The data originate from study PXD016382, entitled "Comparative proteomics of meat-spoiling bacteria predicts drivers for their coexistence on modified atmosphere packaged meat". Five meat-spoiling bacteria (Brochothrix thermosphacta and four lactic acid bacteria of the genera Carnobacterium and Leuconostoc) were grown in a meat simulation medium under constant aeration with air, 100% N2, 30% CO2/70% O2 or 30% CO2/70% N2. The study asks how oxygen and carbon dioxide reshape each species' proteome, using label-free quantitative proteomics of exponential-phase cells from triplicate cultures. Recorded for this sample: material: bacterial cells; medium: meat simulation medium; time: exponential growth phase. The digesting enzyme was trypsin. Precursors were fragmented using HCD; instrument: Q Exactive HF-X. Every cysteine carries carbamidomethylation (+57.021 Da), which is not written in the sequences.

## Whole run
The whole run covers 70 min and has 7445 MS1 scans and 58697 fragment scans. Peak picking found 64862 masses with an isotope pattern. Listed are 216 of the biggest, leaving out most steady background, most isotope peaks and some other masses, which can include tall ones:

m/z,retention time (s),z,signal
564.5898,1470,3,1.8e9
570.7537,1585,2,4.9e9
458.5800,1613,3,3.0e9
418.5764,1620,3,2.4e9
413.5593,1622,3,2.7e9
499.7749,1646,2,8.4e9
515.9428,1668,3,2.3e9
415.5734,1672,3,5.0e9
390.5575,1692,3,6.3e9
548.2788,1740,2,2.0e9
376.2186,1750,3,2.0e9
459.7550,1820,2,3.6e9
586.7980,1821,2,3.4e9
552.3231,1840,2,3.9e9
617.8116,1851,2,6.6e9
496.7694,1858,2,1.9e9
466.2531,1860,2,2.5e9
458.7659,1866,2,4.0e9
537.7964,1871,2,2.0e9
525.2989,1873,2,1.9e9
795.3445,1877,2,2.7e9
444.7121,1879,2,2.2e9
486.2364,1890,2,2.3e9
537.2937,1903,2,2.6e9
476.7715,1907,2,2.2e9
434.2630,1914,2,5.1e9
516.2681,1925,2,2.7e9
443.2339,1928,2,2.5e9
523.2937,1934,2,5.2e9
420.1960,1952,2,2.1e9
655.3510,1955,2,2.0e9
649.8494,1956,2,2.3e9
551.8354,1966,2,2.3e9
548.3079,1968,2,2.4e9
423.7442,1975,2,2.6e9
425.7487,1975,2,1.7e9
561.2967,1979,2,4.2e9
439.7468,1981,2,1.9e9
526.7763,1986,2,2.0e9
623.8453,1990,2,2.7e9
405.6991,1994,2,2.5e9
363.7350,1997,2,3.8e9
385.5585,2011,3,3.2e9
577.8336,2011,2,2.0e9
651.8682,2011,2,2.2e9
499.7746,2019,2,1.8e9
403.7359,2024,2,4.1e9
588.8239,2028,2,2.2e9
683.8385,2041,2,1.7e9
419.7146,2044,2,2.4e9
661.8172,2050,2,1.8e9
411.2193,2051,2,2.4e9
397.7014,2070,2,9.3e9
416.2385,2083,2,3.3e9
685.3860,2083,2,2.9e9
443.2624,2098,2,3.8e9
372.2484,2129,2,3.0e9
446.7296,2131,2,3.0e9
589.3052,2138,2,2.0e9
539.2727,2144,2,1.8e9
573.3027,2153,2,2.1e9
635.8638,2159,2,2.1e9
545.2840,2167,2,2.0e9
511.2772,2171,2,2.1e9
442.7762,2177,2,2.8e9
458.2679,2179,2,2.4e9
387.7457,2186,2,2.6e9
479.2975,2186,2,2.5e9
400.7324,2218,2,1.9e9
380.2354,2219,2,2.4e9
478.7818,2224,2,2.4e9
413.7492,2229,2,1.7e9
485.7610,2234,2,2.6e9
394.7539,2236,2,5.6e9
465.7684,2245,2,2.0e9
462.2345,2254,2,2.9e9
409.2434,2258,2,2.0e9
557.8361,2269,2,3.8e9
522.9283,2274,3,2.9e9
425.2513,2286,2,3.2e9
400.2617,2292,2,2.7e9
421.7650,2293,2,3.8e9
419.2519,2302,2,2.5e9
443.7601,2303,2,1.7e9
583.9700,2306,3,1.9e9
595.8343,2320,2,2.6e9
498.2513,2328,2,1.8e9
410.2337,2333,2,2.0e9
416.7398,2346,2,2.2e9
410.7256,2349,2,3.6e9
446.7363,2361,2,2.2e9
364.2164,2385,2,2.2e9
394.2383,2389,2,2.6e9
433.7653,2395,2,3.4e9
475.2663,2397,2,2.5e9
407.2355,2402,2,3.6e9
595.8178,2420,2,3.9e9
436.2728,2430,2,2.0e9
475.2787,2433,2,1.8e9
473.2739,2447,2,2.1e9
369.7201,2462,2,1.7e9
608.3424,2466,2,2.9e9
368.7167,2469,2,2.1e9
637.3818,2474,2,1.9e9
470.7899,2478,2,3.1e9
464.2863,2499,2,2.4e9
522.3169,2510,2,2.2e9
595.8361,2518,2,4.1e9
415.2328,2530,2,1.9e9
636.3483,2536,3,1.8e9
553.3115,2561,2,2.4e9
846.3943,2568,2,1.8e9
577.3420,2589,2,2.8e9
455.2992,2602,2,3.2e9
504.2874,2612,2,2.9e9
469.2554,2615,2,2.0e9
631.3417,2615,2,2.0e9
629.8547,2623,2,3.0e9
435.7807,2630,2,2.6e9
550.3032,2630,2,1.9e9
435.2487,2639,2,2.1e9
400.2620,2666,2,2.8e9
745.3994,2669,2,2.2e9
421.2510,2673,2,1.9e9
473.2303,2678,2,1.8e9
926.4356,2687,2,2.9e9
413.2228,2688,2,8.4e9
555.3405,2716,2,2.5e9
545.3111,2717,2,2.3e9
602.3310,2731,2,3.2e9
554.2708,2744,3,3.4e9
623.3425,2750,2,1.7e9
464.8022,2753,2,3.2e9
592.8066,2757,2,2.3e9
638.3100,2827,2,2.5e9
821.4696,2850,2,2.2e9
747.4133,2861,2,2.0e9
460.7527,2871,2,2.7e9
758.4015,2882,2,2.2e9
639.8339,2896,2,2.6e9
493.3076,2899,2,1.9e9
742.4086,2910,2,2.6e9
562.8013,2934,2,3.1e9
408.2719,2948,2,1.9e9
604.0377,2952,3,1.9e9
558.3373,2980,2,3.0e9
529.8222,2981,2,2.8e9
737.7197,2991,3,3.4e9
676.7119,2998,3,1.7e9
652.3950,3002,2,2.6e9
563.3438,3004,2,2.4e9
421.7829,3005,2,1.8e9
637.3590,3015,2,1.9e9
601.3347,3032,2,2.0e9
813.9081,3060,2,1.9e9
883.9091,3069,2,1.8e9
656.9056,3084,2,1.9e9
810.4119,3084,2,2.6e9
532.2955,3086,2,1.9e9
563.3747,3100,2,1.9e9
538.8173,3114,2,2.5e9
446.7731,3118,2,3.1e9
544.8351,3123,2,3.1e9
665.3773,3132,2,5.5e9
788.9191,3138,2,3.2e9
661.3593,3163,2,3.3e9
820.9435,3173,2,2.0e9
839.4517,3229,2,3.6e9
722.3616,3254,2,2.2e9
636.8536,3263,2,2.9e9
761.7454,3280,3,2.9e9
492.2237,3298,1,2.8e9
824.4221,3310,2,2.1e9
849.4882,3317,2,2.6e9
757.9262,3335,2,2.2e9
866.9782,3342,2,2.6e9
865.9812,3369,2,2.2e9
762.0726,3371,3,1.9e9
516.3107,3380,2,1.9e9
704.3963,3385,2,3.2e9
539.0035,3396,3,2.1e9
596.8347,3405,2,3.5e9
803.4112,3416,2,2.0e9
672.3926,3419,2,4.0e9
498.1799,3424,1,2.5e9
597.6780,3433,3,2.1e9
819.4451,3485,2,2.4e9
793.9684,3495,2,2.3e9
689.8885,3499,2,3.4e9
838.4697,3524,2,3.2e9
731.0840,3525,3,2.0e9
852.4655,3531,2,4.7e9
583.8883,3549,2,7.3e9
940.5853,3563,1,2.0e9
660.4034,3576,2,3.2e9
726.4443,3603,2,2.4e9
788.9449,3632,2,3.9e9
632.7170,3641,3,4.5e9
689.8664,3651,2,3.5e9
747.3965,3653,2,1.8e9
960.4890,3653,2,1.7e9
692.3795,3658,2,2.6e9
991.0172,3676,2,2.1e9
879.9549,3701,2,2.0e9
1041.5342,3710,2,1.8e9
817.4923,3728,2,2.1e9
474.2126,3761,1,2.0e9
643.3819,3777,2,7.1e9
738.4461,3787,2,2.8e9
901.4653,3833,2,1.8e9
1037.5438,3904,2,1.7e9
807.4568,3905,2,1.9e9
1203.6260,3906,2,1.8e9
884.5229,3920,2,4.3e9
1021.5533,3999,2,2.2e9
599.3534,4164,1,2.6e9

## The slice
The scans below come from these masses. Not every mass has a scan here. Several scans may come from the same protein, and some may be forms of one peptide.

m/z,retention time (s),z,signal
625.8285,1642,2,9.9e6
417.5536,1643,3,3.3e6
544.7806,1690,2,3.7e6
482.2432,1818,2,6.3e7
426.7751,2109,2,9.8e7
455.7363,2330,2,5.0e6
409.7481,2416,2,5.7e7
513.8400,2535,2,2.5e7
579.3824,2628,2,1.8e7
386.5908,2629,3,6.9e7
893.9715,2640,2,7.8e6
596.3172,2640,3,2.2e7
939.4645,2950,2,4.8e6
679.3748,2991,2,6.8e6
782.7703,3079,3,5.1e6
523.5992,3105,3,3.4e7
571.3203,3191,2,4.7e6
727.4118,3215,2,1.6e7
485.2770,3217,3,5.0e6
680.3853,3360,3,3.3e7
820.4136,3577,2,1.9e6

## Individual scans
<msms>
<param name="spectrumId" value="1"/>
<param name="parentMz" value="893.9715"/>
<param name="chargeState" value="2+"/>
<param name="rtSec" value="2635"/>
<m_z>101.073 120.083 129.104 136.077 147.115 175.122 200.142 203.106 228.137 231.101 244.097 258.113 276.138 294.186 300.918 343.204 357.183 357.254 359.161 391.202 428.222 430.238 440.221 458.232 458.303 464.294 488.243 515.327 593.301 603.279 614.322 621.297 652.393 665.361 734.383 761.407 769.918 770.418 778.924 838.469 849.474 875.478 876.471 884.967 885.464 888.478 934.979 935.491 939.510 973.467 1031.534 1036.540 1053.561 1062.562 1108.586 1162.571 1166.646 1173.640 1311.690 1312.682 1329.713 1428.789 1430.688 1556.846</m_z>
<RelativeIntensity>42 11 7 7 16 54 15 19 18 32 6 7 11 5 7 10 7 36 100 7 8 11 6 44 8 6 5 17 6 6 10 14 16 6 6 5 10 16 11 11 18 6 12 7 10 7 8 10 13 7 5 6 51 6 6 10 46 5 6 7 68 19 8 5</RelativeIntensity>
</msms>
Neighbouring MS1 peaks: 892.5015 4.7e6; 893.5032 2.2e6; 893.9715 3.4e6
Assignments: 147.12: y1; 357.25: y3; 458.30: y4; 515.33: y5; 652.39: y6; 838.47: y7; 939.51: y8; 1053.56: y9; 1166.65: y10; 1329.71: y11; 665.36: y11++; 1428.79: y12; 1556.85: y13; 778.92: y13++; 231.10: b2; 359.16: b3; 458.23: b4; 621.30: b5; 734.38: b6; 1430.69: b12; 129.10: y1-H2O; 1036.54: y9-NH3; 1312.68: y11-NH3; 769.92: y13-H2O++; 770.42: y13-NH3++; 440.22: b4-H2O; 603.28: b5-H2O; 203.11: a2; 430.24: a4; 593.30: a5; 884.97: p-H2O++; 885.46: p-NH3++; 200.14: internal-QV-CO; 228.14: internal-QV; 258.11: internal-EQ; 357.18: internal-EQV; 391.20: internal-QVY; 101.07: imm Q; 136.08: imm Y
Top candidate: TEQVYINTWHGTPLK - 0.99
From: Glycosyl transferase family 1 domain-containing protein (CNY62_04685, A0A1D2LXV5)

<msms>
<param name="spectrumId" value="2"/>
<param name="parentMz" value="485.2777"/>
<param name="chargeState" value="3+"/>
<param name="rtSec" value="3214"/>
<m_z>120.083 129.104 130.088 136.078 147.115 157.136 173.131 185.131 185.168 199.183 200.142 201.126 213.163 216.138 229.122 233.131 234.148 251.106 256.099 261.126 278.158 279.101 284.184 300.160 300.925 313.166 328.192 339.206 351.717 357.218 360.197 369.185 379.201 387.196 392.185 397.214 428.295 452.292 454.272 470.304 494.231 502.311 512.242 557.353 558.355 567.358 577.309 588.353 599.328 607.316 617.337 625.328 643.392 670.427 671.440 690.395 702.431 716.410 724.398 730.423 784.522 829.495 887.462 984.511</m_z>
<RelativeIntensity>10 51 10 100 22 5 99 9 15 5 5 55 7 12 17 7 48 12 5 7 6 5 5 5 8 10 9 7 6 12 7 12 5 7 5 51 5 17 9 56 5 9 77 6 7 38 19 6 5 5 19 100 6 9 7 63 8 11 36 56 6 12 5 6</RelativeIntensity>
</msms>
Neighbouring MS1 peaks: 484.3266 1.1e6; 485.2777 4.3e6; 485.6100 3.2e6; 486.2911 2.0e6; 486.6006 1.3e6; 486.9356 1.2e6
Assignments: 147.12: y1; 234.15: y2; 397.21: y3; 512.24: y4; 625.33: y5; 313.17: y5++; 724.40: y6; 887.46: y7; 984.51: y8; 229.12: b2; 357.22: b3; 470.30: b4; 567.36: b5; 284.18: b5++; 730.42: b6; 829.50: b7; 129.10: y1-H2O; 130.09: y1-NH3; 216.14: y2-H2O; 379.20: y3-H2O; 494.23: y4-H2O; 607.32: y5-H2O; 339.21: b3-H2O; 452.29: b4-H2O; 201.13: a2; 702.43: a6; 185.17: internal-VI-CO; 213.16: internal-VI; 233.13: internal-PY-CO; 251.11: internal-YS; 261.13: internal-PY; 279.10: internal-DY; 328.19: internal-VID; 360.20: internal-PYV; 392.19: internal-IDY; 502.31: internal-KIPY; 136.08: imm Y
Top candidate: DLKIPYVIDYSK - 0.99
From: Glycosyl transferase family 1 domain-containing protein (CNY62_04685, A0A1D2LXV5)

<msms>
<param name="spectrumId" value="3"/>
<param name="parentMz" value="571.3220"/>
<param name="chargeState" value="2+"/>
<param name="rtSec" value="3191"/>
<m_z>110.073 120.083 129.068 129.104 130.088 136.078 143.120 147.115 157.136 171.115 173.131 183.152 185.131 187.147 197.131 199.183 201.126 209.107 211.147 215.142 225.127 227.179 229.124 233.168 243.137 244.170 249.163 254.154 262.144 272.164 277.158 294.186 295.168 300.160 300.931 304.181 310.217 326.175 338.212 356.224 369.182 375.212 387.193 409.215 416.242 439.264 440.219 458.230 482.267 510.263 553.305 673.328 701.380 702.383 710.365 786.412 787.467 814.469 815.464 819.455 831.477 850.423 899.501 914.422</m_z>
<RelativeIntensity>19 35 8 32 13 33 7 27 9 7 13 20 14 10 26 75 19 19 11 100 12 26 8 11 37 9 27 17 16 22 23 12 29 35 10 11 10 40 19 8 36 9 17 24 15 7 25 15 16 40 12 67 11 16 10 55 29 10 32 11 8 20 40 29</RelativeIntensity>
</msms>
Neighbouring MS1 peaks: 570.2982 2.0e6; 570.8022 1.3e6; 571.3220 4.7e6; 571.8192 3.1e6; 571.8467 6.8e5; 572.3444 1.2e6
Assignments: 147.12: y1; 262.14: y2; 409.22: y3; 510.26: y4; 673.33: y5; 786.41: y6; 899.50: y7; 243.14: b2; 356.22: b3; 129.10: y1-H2O; 130.09: y1-NH3; 225.13: b2-H2O; 338.21: b3-H2O; 215.14: a2; 120.08: imm F; 136.08: imm Y
Top candidate: EIILYTFDK - 0.99
From: Glycosyl transferase family 1 domain-containing protein (CNY62_04685, A0A1D2LXV5)

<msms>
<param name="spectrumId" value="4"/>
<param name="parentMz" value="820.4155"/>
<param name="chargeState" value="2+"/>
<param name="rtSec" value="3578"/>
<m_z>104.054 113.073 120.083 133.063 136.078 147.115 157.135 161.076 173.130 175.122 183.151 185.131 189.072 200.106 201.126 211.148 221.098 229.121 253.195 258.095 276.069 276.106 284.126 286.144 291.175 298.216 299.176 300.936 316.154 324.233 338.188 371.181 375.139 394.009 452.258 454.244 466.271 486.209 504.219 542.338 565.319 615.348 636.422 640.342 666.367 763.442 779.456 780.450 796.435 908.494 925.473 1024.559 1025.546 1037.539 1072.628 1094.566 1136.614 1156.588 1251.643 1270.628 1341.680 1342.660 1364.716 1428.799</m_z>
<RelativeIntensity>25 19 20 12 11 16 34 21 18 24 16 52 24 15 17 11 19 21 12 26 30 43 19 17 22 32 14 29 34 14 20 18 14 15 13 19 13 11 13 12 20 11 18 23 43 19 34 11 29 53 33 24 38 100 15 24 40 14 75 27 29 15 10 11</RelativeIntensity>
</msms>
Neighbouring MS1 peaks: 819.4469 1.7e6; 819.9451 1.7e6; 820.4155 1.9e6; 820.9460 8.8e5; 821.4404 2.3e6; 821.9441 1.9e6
Assignments: 175.12: y1; 338.19: y2; 565.32: y4; 666.37: y5; 779.46: y6; 908.49: y7; 1037.54: y8; 1136.61: y9; 1251.64: y10; 1364.72: y11; 189.07: b2; 276.11: b3; 504.22: b5; 258.10: b3-H2O; 371.18: b4-H2O; 486.21: b5-H2O; 161.08: a2; 173.13: internal-SL-CO; 201.13: internal-SL; 229.12: internal-LD; 316.15: internal-SLD; 104.05: imm M; 136.08: imm Y
Top candidate: GMSLDVEELTNLYR - 0.99
From: CAP domain-containing protein (CNY62_02270, A0A1D2KU14)
Apparently also in the isolation window: ALIANMVEGVSTGFTK, 2+, precursor 819.44. Ions: 147.12: y1; 185.13: b2; 298.22: b3; 452.26: y4; 640.34: y6; 796.44: y8; 925.47: y9

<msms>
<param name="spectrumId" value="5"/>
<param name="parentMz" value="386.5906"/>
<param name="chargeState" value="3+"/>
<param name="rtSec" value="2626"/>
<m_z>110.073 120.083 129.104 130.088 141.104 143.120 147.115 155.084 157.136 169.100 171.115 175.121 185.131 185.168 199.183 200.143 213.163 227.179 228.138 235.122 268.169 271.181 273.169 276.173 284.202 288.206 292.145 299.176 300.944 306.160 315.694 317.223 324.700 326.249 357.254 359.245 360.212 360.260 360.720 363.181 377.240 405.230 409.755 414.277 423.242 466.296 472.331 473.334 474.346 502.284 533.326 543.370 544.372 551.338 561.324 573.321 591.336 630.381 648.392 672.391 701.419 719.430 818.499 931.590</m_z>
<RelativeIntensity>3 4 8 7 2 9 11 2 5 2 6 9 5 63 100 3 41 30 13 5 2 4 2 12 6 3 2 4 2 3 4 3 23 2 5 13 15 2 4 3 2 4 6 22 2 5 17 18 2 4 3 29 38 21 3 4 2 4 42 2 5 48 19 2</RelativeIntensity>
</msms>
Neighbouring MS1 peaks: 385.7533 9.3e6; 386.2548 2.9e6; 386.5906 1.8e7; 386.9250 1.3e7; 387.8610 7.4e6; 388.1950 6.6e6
Assignments: 147.12: y1; 357.25: y3; 414.28: y4; 551.34: y5; 276.17: y5++; 648.39: y6; 324.70: y6++; 719.43: y7; 818.50: y8; 409.76: y8++; 931.59: y9; 466.30: y9++; 227.18: b2; 129.10: y1-H2O; 130.09: y1-NH3; 199.18: a2; 141.10: internal-AP-CO; 143.12: internal-VA-CO; 155.08: internal-GP; 169.10: internal-AP; 171.12: internal-VA; 185.17: internal-LV-CO; 213.16: internal-LV; 235.12: internal-PH; 268.17: internal-VAP; 284.20: internal-LVA; 292.15: internal-PHG; 306.16: internal-APH; 326.25: internal-ILV; 363.18: internal-APHG; 405.23: internal-VAPH; 502.28: internal-PHGPL; 110.07: imm H
Top candidate: LILVAPHGPLK - 0.99
From: Glycosyl transferase family 1 domain-containing protein (CNY62_04685, A0A1D2LXV5)

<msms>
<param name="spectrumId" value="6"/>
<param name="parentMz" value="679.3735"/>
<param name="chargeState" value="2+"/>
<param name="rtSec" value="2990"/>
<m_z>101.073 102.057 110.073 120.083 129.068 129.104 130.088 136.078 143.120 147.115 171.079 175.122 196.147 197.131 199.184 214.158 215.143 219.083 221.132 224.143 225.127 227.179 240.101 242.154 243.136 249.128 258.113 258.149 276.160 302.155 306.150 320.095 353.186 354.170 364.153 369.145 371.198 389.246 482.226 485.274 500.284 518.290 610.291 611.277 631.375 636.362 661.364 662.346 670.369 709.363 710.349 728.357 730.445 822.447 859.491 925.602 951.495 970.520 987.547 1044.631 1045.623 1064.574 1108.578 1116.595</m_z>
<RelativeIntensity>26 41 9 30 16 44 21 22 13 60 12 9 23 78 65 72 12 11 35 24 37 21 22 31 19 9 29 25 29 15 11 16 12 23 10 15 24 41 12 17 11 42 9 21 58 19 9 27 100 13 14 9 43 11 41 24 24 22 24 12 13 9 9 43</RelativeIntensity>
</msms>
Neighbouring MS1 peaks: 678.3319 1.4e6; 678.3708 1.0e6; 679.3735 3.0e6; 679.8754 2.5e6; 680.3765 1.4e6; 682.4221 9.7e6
Assignments: 147.12: y1; 276.16: y2; 389.25: y3; 518.29: y4; 631.38: y5; 730.45: y6; 859.49: y7; 987.55: y8; 1116.60: y9; 242.15: b2; 371.20: b3; 129.10: y1-H2O; 130.09: y1-NH3; 258.15: y2-H2O; 500.28: y4-H2O; 970.52: y8-NH3; 485.27: y8-H2O++; 224.14: b2-H2O; 225.13: b2-NH3; 353.19: b3-H2O; 354.17: b3-NH3; 610.29: b5-H2O; 611.28: b5-NH3; 709.36: b6-H2O; 710.35: b6-NH3; 822.45: b7-H2O; 951.50: b8-H2O; 1064.57: b9-H2O; 101.07: a1; 214.16: a2; 670.37: p-H2O++; 215.14: internal-LE-CO; 240.10: internal-EQ-H2O; 243.14: internal-LE; 258.11: internal-EQ; 102.06: imm E
Top candidate: QLEQEVLELEK - 0.99
From: Uncharacterized protein (BTBSAS_250013, A0A2X0Q2Y4)

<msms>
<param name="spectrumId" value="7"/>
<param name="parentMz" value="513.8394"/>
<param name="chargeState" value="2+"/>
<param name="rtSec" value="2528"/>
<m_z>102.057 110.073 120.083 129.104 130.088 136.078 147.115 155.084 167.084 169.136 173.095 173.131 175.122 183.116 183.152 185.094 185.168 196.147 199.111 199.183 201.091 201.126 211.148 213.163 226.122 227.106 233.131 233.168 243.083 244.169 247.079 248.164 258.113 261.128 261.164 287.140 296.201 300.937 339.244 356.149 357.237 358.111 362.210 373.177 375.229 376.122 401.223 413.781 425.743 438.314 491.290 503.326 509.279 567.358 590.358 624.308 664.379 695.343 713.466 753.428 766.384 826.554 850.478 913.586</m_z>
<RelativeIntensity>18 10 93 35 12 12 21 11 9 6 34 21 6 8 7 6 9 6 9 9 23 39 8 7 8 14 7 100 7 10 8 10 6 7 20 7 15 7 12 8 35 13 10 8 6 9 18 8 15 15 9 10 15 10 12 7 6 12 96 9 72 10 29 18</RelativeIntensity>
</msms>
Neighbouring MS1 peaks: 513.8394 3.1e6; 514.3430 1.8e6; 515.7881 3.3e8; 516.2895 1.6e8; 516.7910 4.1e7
Assignments: 147.12: y1; 375.23: y3; 503.33: y4; 713.47: y6; 357.24: y6++; 826.55: y7; 413.78: y7++; 913.59: y8; 201.13: b2; 129.10: y1-H2O; 130.09: y1-NH3; 183.12: b2-H2O; 296.20: b3-H2O; 173.13: a2; 339.24: internal-PIK; 438.31: internal-PIKV; 567.36: internal-PIKVE; 102.06: imm E
Top candidate: ISIPIKVEK - 0.99
From: Glycosyl transferase family 1 domain-containing protein (CNY62_04685, A0A1D2LXV5)
Apparently also in the isolation window: FIAADFNTK, 2+, precursor 513.77. Ions: 248.16: y2; 261.16: b2; 362.21: y3; 509.28: y4; 624.31: y5; 695.34: y6; 766.38: y7

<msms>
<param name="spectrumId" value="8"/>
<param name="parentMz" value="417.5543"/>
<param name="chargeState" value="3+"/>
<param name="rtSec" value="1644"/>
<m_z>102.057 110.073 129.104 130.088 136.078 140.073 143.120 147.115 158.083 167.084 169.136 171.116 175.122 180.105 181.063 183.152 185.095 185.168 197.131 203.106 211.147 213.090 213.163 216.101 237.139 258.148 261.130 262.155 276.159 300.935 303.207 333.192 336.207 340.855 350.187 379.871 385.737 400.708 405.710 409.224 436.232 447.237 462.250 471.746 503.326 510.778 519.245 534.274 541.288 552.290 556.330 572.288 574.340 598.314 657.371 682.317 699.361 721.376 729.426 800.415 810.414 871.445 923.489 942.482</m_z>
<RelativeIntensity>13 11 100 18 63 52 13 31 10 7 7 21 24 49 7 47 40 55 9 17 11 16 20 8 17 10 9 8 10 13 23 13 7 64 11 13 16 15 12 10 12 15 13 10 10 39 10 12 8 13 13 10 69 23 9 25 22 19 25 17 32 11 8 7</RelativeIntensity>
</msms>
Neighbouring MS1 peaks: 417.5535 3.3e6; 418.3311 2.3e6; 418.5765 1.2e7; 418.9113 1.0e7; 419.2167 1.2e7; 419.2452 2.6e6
Assignments: 147.12: y1; 276.16: y2; 203.11: y3++; 519.25: y4; 682.32: y5; 810.41: y6; 405.71: y6++; 923.49: y7; 462.25: y7++; 510.78: y8++; 340.86: y8+++; 129.10: y1-H2O; 130.09: y1-NH3; 258.15: y2-H2O; 552.29: y9-H2O++; 213.09: b2-H2O; 102.06: a1; 136.08: imm Y
Top candidate: ETPIKYNEEK - 0.99
From: CAP domain-containing protein (CNY62_02270, A0A1D2KU14)

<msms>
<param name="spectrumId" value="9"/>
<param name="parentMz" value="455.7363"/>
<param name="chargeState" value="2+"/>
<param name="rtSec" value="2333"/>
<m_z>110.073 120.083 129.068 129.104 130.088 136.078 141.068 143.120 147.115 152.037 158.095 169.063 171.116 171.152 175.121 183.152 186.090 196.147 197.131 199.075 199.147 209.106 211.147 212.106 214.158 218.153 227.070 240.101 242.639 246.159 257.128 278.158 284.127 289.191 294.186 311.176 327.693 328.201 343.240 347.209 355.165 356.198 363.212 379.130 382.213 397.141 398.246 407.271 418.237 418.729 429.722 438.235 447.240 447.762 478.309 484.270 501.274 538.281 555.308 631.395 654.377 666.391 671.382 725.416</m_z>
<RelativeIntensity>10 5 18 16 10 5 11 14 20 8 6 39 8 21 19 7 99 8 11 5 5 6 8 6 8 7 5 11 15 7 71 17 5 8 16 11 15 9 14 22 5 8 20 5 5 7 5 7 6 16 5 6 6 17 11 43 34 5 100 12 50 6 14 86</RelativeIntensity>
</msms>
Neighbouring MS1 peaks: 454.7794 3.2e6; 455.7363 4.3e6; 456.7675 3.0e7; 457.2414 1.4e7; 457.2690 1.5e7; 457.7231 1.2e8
Assignments: 147.12: y1; 294.19: y2; 407.27: y3; 478.31: y4; 666.39: y6; 129.10: y1-H2O; 130.09: y1-NH3; 227.07: b2-H2O; 120.08: imm F
Top candidate: EDSTALFK - 0.90
From: CAP domain-containing protein (CNY62_02270, A0A1D2KU14)

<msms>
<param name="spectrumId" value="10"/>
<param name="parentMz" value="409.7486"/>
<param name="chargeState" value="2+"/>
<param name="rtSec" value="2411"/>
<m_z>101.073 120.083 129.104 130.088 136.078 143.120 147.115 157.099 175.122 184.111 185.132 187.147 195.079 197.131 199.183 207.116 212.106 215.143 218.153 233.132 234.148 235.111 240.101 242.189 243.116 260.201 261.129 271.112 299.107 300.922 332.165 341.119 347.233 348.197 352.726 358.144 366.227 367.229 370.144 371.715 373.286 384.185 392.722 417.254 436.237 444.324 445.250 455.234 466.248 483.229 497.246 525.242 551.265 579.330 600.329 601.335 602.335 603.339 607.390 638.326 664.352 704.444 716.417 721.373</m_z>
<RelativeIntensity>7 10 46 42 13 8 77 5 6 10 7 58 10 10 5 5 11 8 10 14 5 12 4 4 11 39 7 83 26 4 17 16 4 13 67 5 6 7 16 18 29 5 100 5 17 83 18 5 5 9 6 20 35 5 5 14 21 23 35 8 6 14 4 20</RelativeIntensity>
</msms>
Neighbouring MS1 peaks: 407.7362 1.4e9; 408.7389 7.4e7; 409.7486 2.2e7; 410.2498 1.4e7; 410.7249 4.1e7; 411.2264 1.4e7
Assignments: 147.12: y1; 260.20: y2; 373.29: y3; 444.32: y4; 607.39: y5; 704.44: y6; 352.73: y6++; 212.11: b2; 129.10: y1-H2O; 130.09: y1-NH3; 242.19: y2-H2O; 195.08: b2-NH3; 358.14: b3-NH3; 184.11: a2; 332.17: internal-PYA; 348.20: internal-YAL; 445.25: internal-PYAL; 136.08: imm Y
Top candidate: NPYALIK - 0.99
From: Glycosyl transferase family 1 domain-containing protein (CNY62_04685, A0A1D2LXV5)

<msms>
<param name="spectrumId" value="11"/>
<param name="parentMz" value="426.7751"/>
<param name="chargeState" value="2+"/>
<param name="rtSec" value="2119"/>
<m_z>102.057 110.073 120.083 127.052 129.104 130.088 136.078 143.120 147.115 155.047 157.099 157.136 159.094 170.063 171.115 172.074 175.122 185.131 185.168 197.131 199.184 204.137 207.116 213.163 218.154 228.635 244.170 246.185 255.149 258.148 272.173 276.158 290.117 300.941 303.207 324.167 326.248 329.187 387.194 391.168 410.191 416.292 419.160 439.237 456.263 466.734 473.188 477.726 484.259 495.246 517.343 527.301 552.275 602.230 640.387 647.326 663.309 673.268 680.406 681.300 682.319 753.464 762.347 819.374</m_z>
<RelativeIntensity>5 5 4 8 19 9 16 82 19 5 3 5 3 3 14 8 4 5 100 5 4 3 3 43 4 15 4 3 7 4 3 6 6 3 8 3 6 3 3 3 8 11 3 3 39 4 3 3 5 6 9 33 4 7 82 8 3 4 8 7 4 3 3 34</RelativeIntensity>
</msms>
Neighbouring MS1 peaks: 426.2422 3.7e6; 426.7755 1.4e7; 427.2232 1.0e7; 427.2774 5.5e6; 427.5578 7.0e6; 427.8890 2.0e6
Assignments: 175.12: y1; 272.17: y2; 456.26: y4; 228.64: y4++; 527.30: y5; 640.39: y6; 213.16: b2; 326.25: b3; 255.15: y2-NH3; 439.24: y4-NH3; 185.17: a2; 157.14: internal-IA-CO; 185.13: internal-IA
Top candidate: VIIAPSPR - 0.99
From: Glycosyl transferase family 1 domain-containing protein (CNY62_04685, A0A1D2LXV5)

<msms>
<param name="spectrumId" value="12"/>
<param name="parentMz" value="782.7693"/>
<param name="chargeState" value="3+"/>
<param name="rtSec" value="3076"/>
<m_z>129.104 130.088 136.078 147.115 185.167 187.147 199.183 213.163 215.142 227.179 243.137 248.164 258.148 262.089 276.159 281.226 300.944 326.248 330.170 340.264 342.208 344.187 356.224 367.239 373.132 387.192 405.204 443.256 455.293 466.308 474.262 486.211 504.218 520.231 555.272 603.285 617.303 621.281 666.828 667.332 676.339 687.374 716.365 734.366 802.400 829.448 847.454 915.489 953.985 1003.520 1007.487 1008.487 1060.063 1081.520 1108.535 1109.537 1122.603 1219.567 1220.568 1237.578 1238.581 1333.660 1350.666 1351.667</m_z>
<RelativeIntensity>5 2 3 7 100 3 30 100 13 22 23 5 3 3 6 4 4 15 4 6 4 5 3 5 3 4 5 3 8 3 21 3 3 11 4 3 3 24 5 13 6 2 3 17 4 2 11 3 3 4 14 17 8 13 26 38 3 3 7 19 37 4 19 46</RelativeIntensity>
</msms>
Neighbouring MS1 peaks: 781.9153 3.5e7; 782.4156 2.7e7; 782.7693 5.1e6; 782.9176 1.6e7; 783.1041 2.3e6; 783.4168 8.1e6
Assignments: 147.12: y1; 248.16: y2; 474.26: y4; 687.37: y6; 802.40: y7; 915.49: y8; 953.99: y16++; 1003.52: y17++; 1060.06: y18++; 227.18: b2; 340.26: b3; 129.10: y1-H2O; 130.09: y1-NH3; 199.18: a2; 136.08: imm Y
Top candidate: IILVNEELKQSYLDNVPETK via the M+1 peak - 0.90
From: Glycosyl transferase family 1 domain-containing protein (CNY62_04685, A0A1D2LXV5)

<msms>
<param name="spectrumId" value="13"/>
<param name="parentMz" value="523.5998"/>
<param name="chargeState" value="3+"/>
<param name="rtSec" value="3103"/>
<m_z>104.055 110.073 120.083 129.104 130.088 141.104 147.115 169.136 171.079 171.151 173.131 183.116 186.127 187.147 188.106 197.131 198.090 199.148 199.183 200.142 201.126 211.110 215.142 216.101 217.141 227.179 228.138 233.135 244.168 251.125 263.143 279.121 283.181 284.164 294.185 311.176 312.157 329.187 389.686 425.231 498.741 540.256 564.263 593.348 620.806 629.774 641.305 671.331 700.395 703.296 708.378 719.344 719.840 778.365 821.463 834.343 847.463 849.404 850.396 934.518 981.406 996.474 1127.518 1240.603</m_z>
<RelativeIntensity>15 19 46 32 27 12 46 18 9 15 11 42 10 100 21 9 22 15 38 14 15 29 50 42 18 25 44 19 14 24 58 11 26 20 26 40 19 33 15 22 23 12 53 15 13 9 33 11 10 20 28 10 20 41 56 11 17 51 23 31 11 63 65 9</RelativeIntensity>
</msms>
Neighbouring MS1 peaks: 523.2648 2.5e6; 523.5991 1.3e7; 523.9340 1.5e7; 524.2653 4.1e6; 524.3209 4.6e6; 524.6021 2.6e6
Assignments: 147.12: y1; 294.19: y2; 425.23: y3; 540.26: y4; 641.31: y5; 778.37: y6; 389.69: y6++; 849.40: y7; 996.47: y8; 498.74: y8++; 1127.52: y9; 564.26: y9++; 1240.60: y10; 620.81: y10++; 671.33: y11++; 228.14: b2; 329.19: b3; 129.10: y1-H2O; 130.09: y1-NH3; 719.34: y12-H2O++; 719.84: y12-NH3++; 211.11: b2-NH3; 311.18: b3-H2O; 312.16: b3-NH3; 200.14: a2; 187.15: internal-TI-CO; 188.11: internal-NT-CO; 197.13: internal-TI-H2O; 198.09: internal-NT-H2O; 215.14: internal-TI; 216.10: internal-NT; 251.13: internal-MF-CO; 279.12: internal-MF; 104.06: imm M; 110.07: imm H; 120.08: imm F
Top candidate: INTIMFAHTDMFK - 0.99
From: Glycosyl transferase family 1 domain-containing protein (CNY62_04685, A0A1D2LXV5)

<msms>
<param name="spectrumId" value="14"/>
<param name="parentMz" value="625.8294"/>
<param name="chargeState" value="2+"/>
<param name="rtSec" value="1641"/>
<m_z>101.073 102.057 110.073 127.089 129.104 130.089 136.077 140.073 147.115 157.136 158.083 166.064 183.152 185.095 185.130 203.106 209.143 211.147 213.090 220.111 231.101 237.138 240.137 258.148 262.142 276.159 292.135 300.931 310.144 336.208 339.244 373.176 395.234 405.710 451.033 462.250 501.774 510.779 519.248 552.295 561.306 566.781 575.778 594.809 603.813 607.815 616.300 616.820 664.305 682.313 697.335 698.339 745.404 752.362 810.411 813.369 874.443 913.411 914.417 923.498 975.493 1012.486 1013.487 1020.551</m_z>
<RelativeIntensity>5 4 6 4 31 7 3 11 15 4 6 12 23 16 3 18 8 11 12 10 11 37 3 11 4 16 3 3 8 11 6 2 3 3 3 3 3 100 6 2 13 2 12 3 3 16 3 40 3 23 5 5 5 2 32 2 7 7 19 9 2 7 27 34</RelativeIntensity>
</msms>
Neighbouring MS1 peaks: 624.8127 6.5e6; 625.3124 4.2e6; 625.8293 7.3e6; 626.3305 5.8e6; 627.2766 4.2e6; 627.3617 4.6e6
The same neutral mass as scan 8, at another charge and at about the same time. Recurring here: that scan's y2, y4, y5, y6, y6++, y7, y7++ and y8++.
Assignments: 147.12: y1; 276.16: y2; 519.25: y4; 682.31: y5; 810.41: y6; 405.71: y6++; 923.50: y7; 462.25: y7++; 1020.55: y8; 510.78: y8++; 561.31: y9++; 231.10: b2; 975.49: b8; 129.10: y1-H2O; 130.09: y1-NH3; 258.15: y2-H2O; 664.31: y5-H2O; 501.77: y8-H2O++; 552.30: y9-H2O++; 213.09: b2-H2O; 310.14: b3-H2O; 102.06: a1; 203.11: a2; 616.82: p-H2O++; 183.15: internal-PI-CO; 211.15: internal-PI; 339.24: internal-PIK; 745.40: internal-PIKYNE; 136.08: imm Y
Top candidate: ETPIKYNEEK - 0.99
From: CAP domain-containing protein (CNY62_02270, A0A1D2KU14)
Apparently also in the isolation window: VHVTDYSNASR, 2+, precursor 624.81. Ions: 237.14: b2; 336.21: b3; 697.34: y6; 913.41: y8; 1012.49: y9

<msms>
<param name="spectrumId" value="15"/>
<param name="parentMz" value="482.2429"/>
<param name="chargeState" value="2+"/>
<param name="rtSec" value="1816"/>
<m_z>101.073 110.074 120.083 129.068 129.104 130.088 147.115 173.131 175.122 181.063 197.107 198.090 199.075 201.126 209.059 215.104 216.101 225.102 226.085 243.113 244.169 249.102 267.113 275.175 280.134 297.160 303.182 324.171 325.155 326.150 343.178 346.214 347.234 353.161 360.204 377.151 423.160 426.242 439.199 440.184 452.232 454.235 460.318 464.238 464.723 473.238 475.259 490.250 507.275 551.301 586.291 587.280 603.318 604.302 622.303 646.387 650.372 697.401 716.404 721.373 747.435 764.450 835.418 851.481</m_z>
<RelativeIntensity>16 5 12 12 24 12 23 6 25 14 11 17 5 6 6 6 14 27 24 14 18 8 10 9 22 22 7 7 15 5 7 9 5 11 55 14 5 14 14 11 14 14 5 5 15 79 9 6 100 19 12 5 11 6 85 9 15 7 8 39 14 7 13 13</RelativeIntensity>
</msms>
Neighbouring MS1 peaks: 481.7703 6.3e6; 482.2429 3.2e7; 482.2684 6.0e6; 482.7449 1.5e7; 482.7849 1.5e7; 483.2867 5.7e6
Assignments: 175.12: y1; 303.18: y2; 360.20: y3; 507.28: y4; 622.30: y5; 721.37: y6; 835.42: y7; 243.11: b2; 343.18: y3-NH3; 490.25: y4-NH3; 225.10: b2-H2O; 226.09: b2-NH3; 324.17: b3-H2O; 325.16: b3-NH3; 439.20: b4-H2O; 440.18: b4-NH3; 101.07: a1; 473.24: p-H2O++; 215.10: internal-VD; 120.08: imm F
Top candidate: QNVDFGQR - 0.99
From: Glycosyl transferase family 1 domain-containing protein (CNY62_04685, A0A1D2LXV5)
Apparently also in the isolation window: TNTGELTVK, 2+, precursor 481.77. Ions: 147.12: y1; 216.10: b2; 347.23: y3; 460.32: y4; 646.39: y6; 747.44: y7

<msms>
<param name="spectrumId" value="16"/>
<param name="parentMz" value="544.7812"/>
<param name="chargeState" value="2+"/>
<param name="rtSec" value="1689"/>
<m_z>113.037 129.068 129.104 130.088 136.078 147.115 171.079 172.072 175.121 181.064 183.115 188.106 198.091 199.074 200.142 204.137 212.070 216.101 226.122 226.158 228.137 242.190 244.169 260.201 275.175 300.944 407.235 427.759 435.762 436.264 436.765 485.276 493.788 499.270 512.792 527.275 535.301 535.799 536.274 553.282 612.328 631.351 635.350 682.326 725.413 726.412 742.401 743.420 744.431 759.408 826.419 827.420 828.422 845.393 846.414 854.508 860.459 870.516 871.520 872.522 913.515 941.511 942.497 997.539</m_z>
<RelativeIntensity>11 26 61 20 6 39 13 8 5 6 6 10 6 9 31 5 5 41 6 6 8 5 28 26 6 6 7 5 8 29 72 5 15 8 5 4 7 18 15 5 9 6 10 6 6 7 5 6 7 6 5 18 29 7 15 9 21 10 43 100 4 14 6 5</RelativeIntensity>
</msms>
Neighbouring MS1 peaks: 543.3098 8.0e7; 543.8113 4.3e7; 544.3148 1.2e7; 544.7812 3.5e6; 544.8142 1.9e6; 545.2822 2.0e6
Assignments: 147.12: y1; 244.17: y2; 407.24: y3; 536.27: y4; 635.35: y5; 860.46: y7; 553.28: b5; 682.33: b6; 845.39: b7; 129.10: y1-H2O; 130.09: y1-NH3; 226.16: y2-H2O; 212.07: b2-NH3; 136.08: imm Y
Top candidate: NNN(-17.03)KVEYPK - 0.55; else NN(-17.03)NKVEYPK - 0.10; else N(-17.03)NNKVEYPK - 0.10; else other - 0.25
From: Glycosyl transferase family 1 domain-containing protein (CNY62_04685, A0A1D2LXV5), if the peptide is right

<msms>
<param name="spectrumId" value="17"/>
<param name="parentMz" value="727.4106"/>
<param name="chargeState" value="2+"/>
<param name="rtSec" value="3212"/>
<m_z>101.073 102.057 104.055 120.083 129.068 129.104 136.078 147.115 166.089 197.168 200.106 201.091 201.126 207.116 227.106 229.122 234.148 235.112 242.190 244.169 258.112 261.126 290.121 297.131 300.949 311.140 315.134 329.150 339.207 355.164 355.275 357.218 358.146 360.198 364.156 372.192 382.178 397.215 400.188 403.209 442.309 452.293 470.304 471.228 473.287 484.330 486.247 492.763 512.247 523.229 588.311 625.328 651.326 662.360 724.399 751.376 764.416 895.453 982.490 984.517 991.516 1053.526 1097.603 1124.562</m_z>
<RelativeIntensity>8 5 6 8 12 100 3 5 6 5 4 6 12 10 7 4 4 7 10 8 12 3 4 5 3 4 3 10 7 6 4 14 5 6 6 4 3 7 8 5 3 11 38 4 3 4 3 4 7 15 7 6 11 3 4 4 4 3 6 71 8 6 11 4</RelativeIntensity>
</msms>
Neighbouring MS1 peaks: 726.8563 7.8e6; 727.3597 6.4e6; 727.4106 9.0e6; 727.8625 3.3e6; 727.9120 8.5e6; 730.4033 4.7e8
The same neutral mass as scan 2, in a different charge state and at about the same time. Recurring here: scan 2's b4, y1, y2, y3, y4, y5, y6 and y8.
Assignments: 147.12: y1; 234.15: y2; 397.22: y3; 512.25: y4; 625.33: y5; 724.40: y6; 984.52: y8; 492.76: y8++; 1097.60: y9; 229.12: b2; 357.22: b3; 470.30: b4; 129.10: y1-H2O; 339.21: b3-H2O; 452.29: b4-H2O; 201.13: a2; 442.31: a4; 355.28: internal-LKI; 360.20: internal-PYV; 588.31: internal-PYVID; 751.38: internal-PYVIDY; 136.08: imm Y
Top candidate: DLKIPYVIDYSK - 0.99
From: Glycosyl transferase family 1 domain-containing protein (CNY62_04685, A0A1D2LXV5)

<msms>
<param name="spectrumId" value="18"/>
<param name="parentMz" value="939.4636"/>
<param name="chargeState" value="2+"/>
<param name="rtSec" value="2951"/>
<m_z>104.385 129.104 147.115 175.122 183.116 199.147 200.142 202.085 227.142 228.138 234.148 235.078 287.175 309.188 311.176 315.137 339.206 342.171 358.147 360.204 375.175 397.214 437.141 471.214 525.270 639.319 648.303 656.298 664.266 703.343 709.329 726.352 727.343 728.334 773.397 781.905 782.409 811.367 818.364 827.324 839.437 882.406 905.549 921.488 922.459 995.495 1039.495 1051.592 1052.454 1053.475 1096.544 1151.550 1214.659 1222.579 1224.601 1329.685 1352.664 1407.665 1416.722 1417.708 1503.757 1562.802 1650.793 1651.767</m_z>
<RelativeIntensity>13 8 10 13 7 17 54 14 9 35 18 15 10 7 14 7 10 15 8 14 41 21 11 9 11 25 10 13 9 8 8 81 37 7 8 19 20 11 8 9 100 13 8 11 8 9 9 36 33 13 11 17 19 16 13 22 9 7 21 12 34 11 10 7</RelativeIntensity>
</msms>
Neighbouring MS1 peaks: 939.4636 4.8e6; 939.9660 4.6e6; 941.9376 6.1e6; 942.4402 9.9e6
Assignments: 147.12: y1; 234.15: y2; 397.21: y3; 525.27: y4; 639.32: y5; 726.35: y6; 839.44: y7; 1051.59: y9; 1214.66: y10; 1329.69: y11; 1416.72: y12; 1503.76: y13; 1650.79: y14; 228.14: b2; 375.18: b3; 664.27: b6; 1039.50: b9; 129.10: y1-H2O; 709.33: y6-NH3; 921.49: y8-NH3; 311.18: b3-CH4SO; 358.15: b3-NH3; 1222.58: b11-NH3; 1417.71: b13-CH4SO; 200.14: a2; 202.09: internal-SN; 235.08: internal-M(+15.99)S; 437.14: internal-M(+15.99)SSD
Top candidate: NLM(+15.99)SSDYLVLSNQYSK - 0.99
From: Glycosyl transferase family 1 domain-containing protein (CNY62_04685, A0A1D2LXV5)

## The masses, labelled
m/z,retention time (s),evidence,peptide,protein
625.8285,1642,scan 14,ETPIKYNEEK,CAP domain-containing protein (A0A1D2KU14)
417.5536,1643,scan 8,ETPIKYNEEK,CAP domain-containing protein (A0A1D2KU14)
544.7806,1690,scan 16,NNN(-17.03)KVEYPK (uncertain),"Glycosyl transferase family 1 domain-containing protein (A0A1D2LXV5), if the peptide is right"
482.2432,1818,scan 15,QNVDFGQR,Glycosyl transferase family 1 domain-containing protein (A0A1D2LXV5)
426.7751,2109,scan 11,VIIAPSPR,Glycosyl transferase family 1 domain-containing protein (A0A1D2LXV5)
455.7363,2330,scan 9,EDSTALFK,CAP domain-containing protein (A0A1D2KU14)
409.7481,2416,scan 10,NPYALIK,Glycosyl transferase family 1 domain-containing protein (A0A1D2LXV5)
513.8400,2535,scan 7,ISIPIKVEK,Glycosyl transferase family 1 domain-containing protein (A0A1D2LXV5)
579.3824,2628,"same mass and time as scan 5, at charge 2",LILVAPHGPLK,Glycosyl transferase family 1 domain-containing protein (A0A1D2LXV5)
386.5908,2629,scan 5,LILVAPHGPLK,Glycosyl transferase family 1 domain-containing protein (A0A1D2LXV5)
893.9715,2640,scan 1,TEQVYINTWHGTPLK,Glycosyl transferase family 1 domain-containing protein (A0A1D2LXV5)
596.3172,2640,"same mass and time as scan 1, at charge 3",TEQVYINTWHGTPLK,Glycosyl transferase family 1 domain-containing protein (A0A1D2LXV5)
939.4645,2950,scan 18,NLM(+15.99)SSDYLVLSNQYSK,Glycosyl transferase family 1 domain-containing protein (A0A1D2LXV5)
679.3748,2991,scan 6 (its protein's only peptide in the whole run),QLEQEVLELEK,Uncharacterized protein (A0A2X0Q2Y4) (rests on one peptide)
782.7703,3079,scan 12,IILVNEELKQSYLDNVPETK via the M+1 peak,Glycosyl transferase family 1 domain-containing protein (A0A1D2LXV5)
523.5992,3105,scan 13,INTIMFAHTDMFK,Glycosyl transferase family 1 domain-containing protein (A0A1D2LXV5)
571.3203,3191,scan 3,EIILYTFDK,Glycosyl transferase family 1 domain-containing protein (A0A1D2LXV5)
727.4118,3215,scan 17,DLKIPYVIDYSK,Glycosyl transferase family 1 domain-containing protein (A0A1D2LXV5)
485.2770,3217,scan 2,DLKIPYVIDYSK,Glycosyl transferase family 1 domain-containing protein (A0A1D2LXV5)
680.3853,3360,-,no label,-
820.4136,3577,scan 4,GMSLDVEELTNLYR,CAP domain-containing protein (A0A1D2KU14)

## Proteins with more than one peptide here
- Scans 1, 2, 3, 5, 7, 10, 11, 12, 13, 15, 17 and 18: 11 peptides of Glycosyl transferase family 1 domain-containing protein (CNY62_04685, A0A1D2LXV5). These scans cover residues 12-19, 64-72, 123-137, 154-169, 186-193, 308-316, 450-461, 535-547, 570-589, 754-764 and 788-794 of its 891 residues. Scan 16 may belong here too.
- Scans 4, 8, 9 and 14: 3 peptides of CAP domain-containing protein (CNY62_02270, A0A1D2KU14). These scans cover residues 27-34, 51-60 and 231-244 of its 354 residues.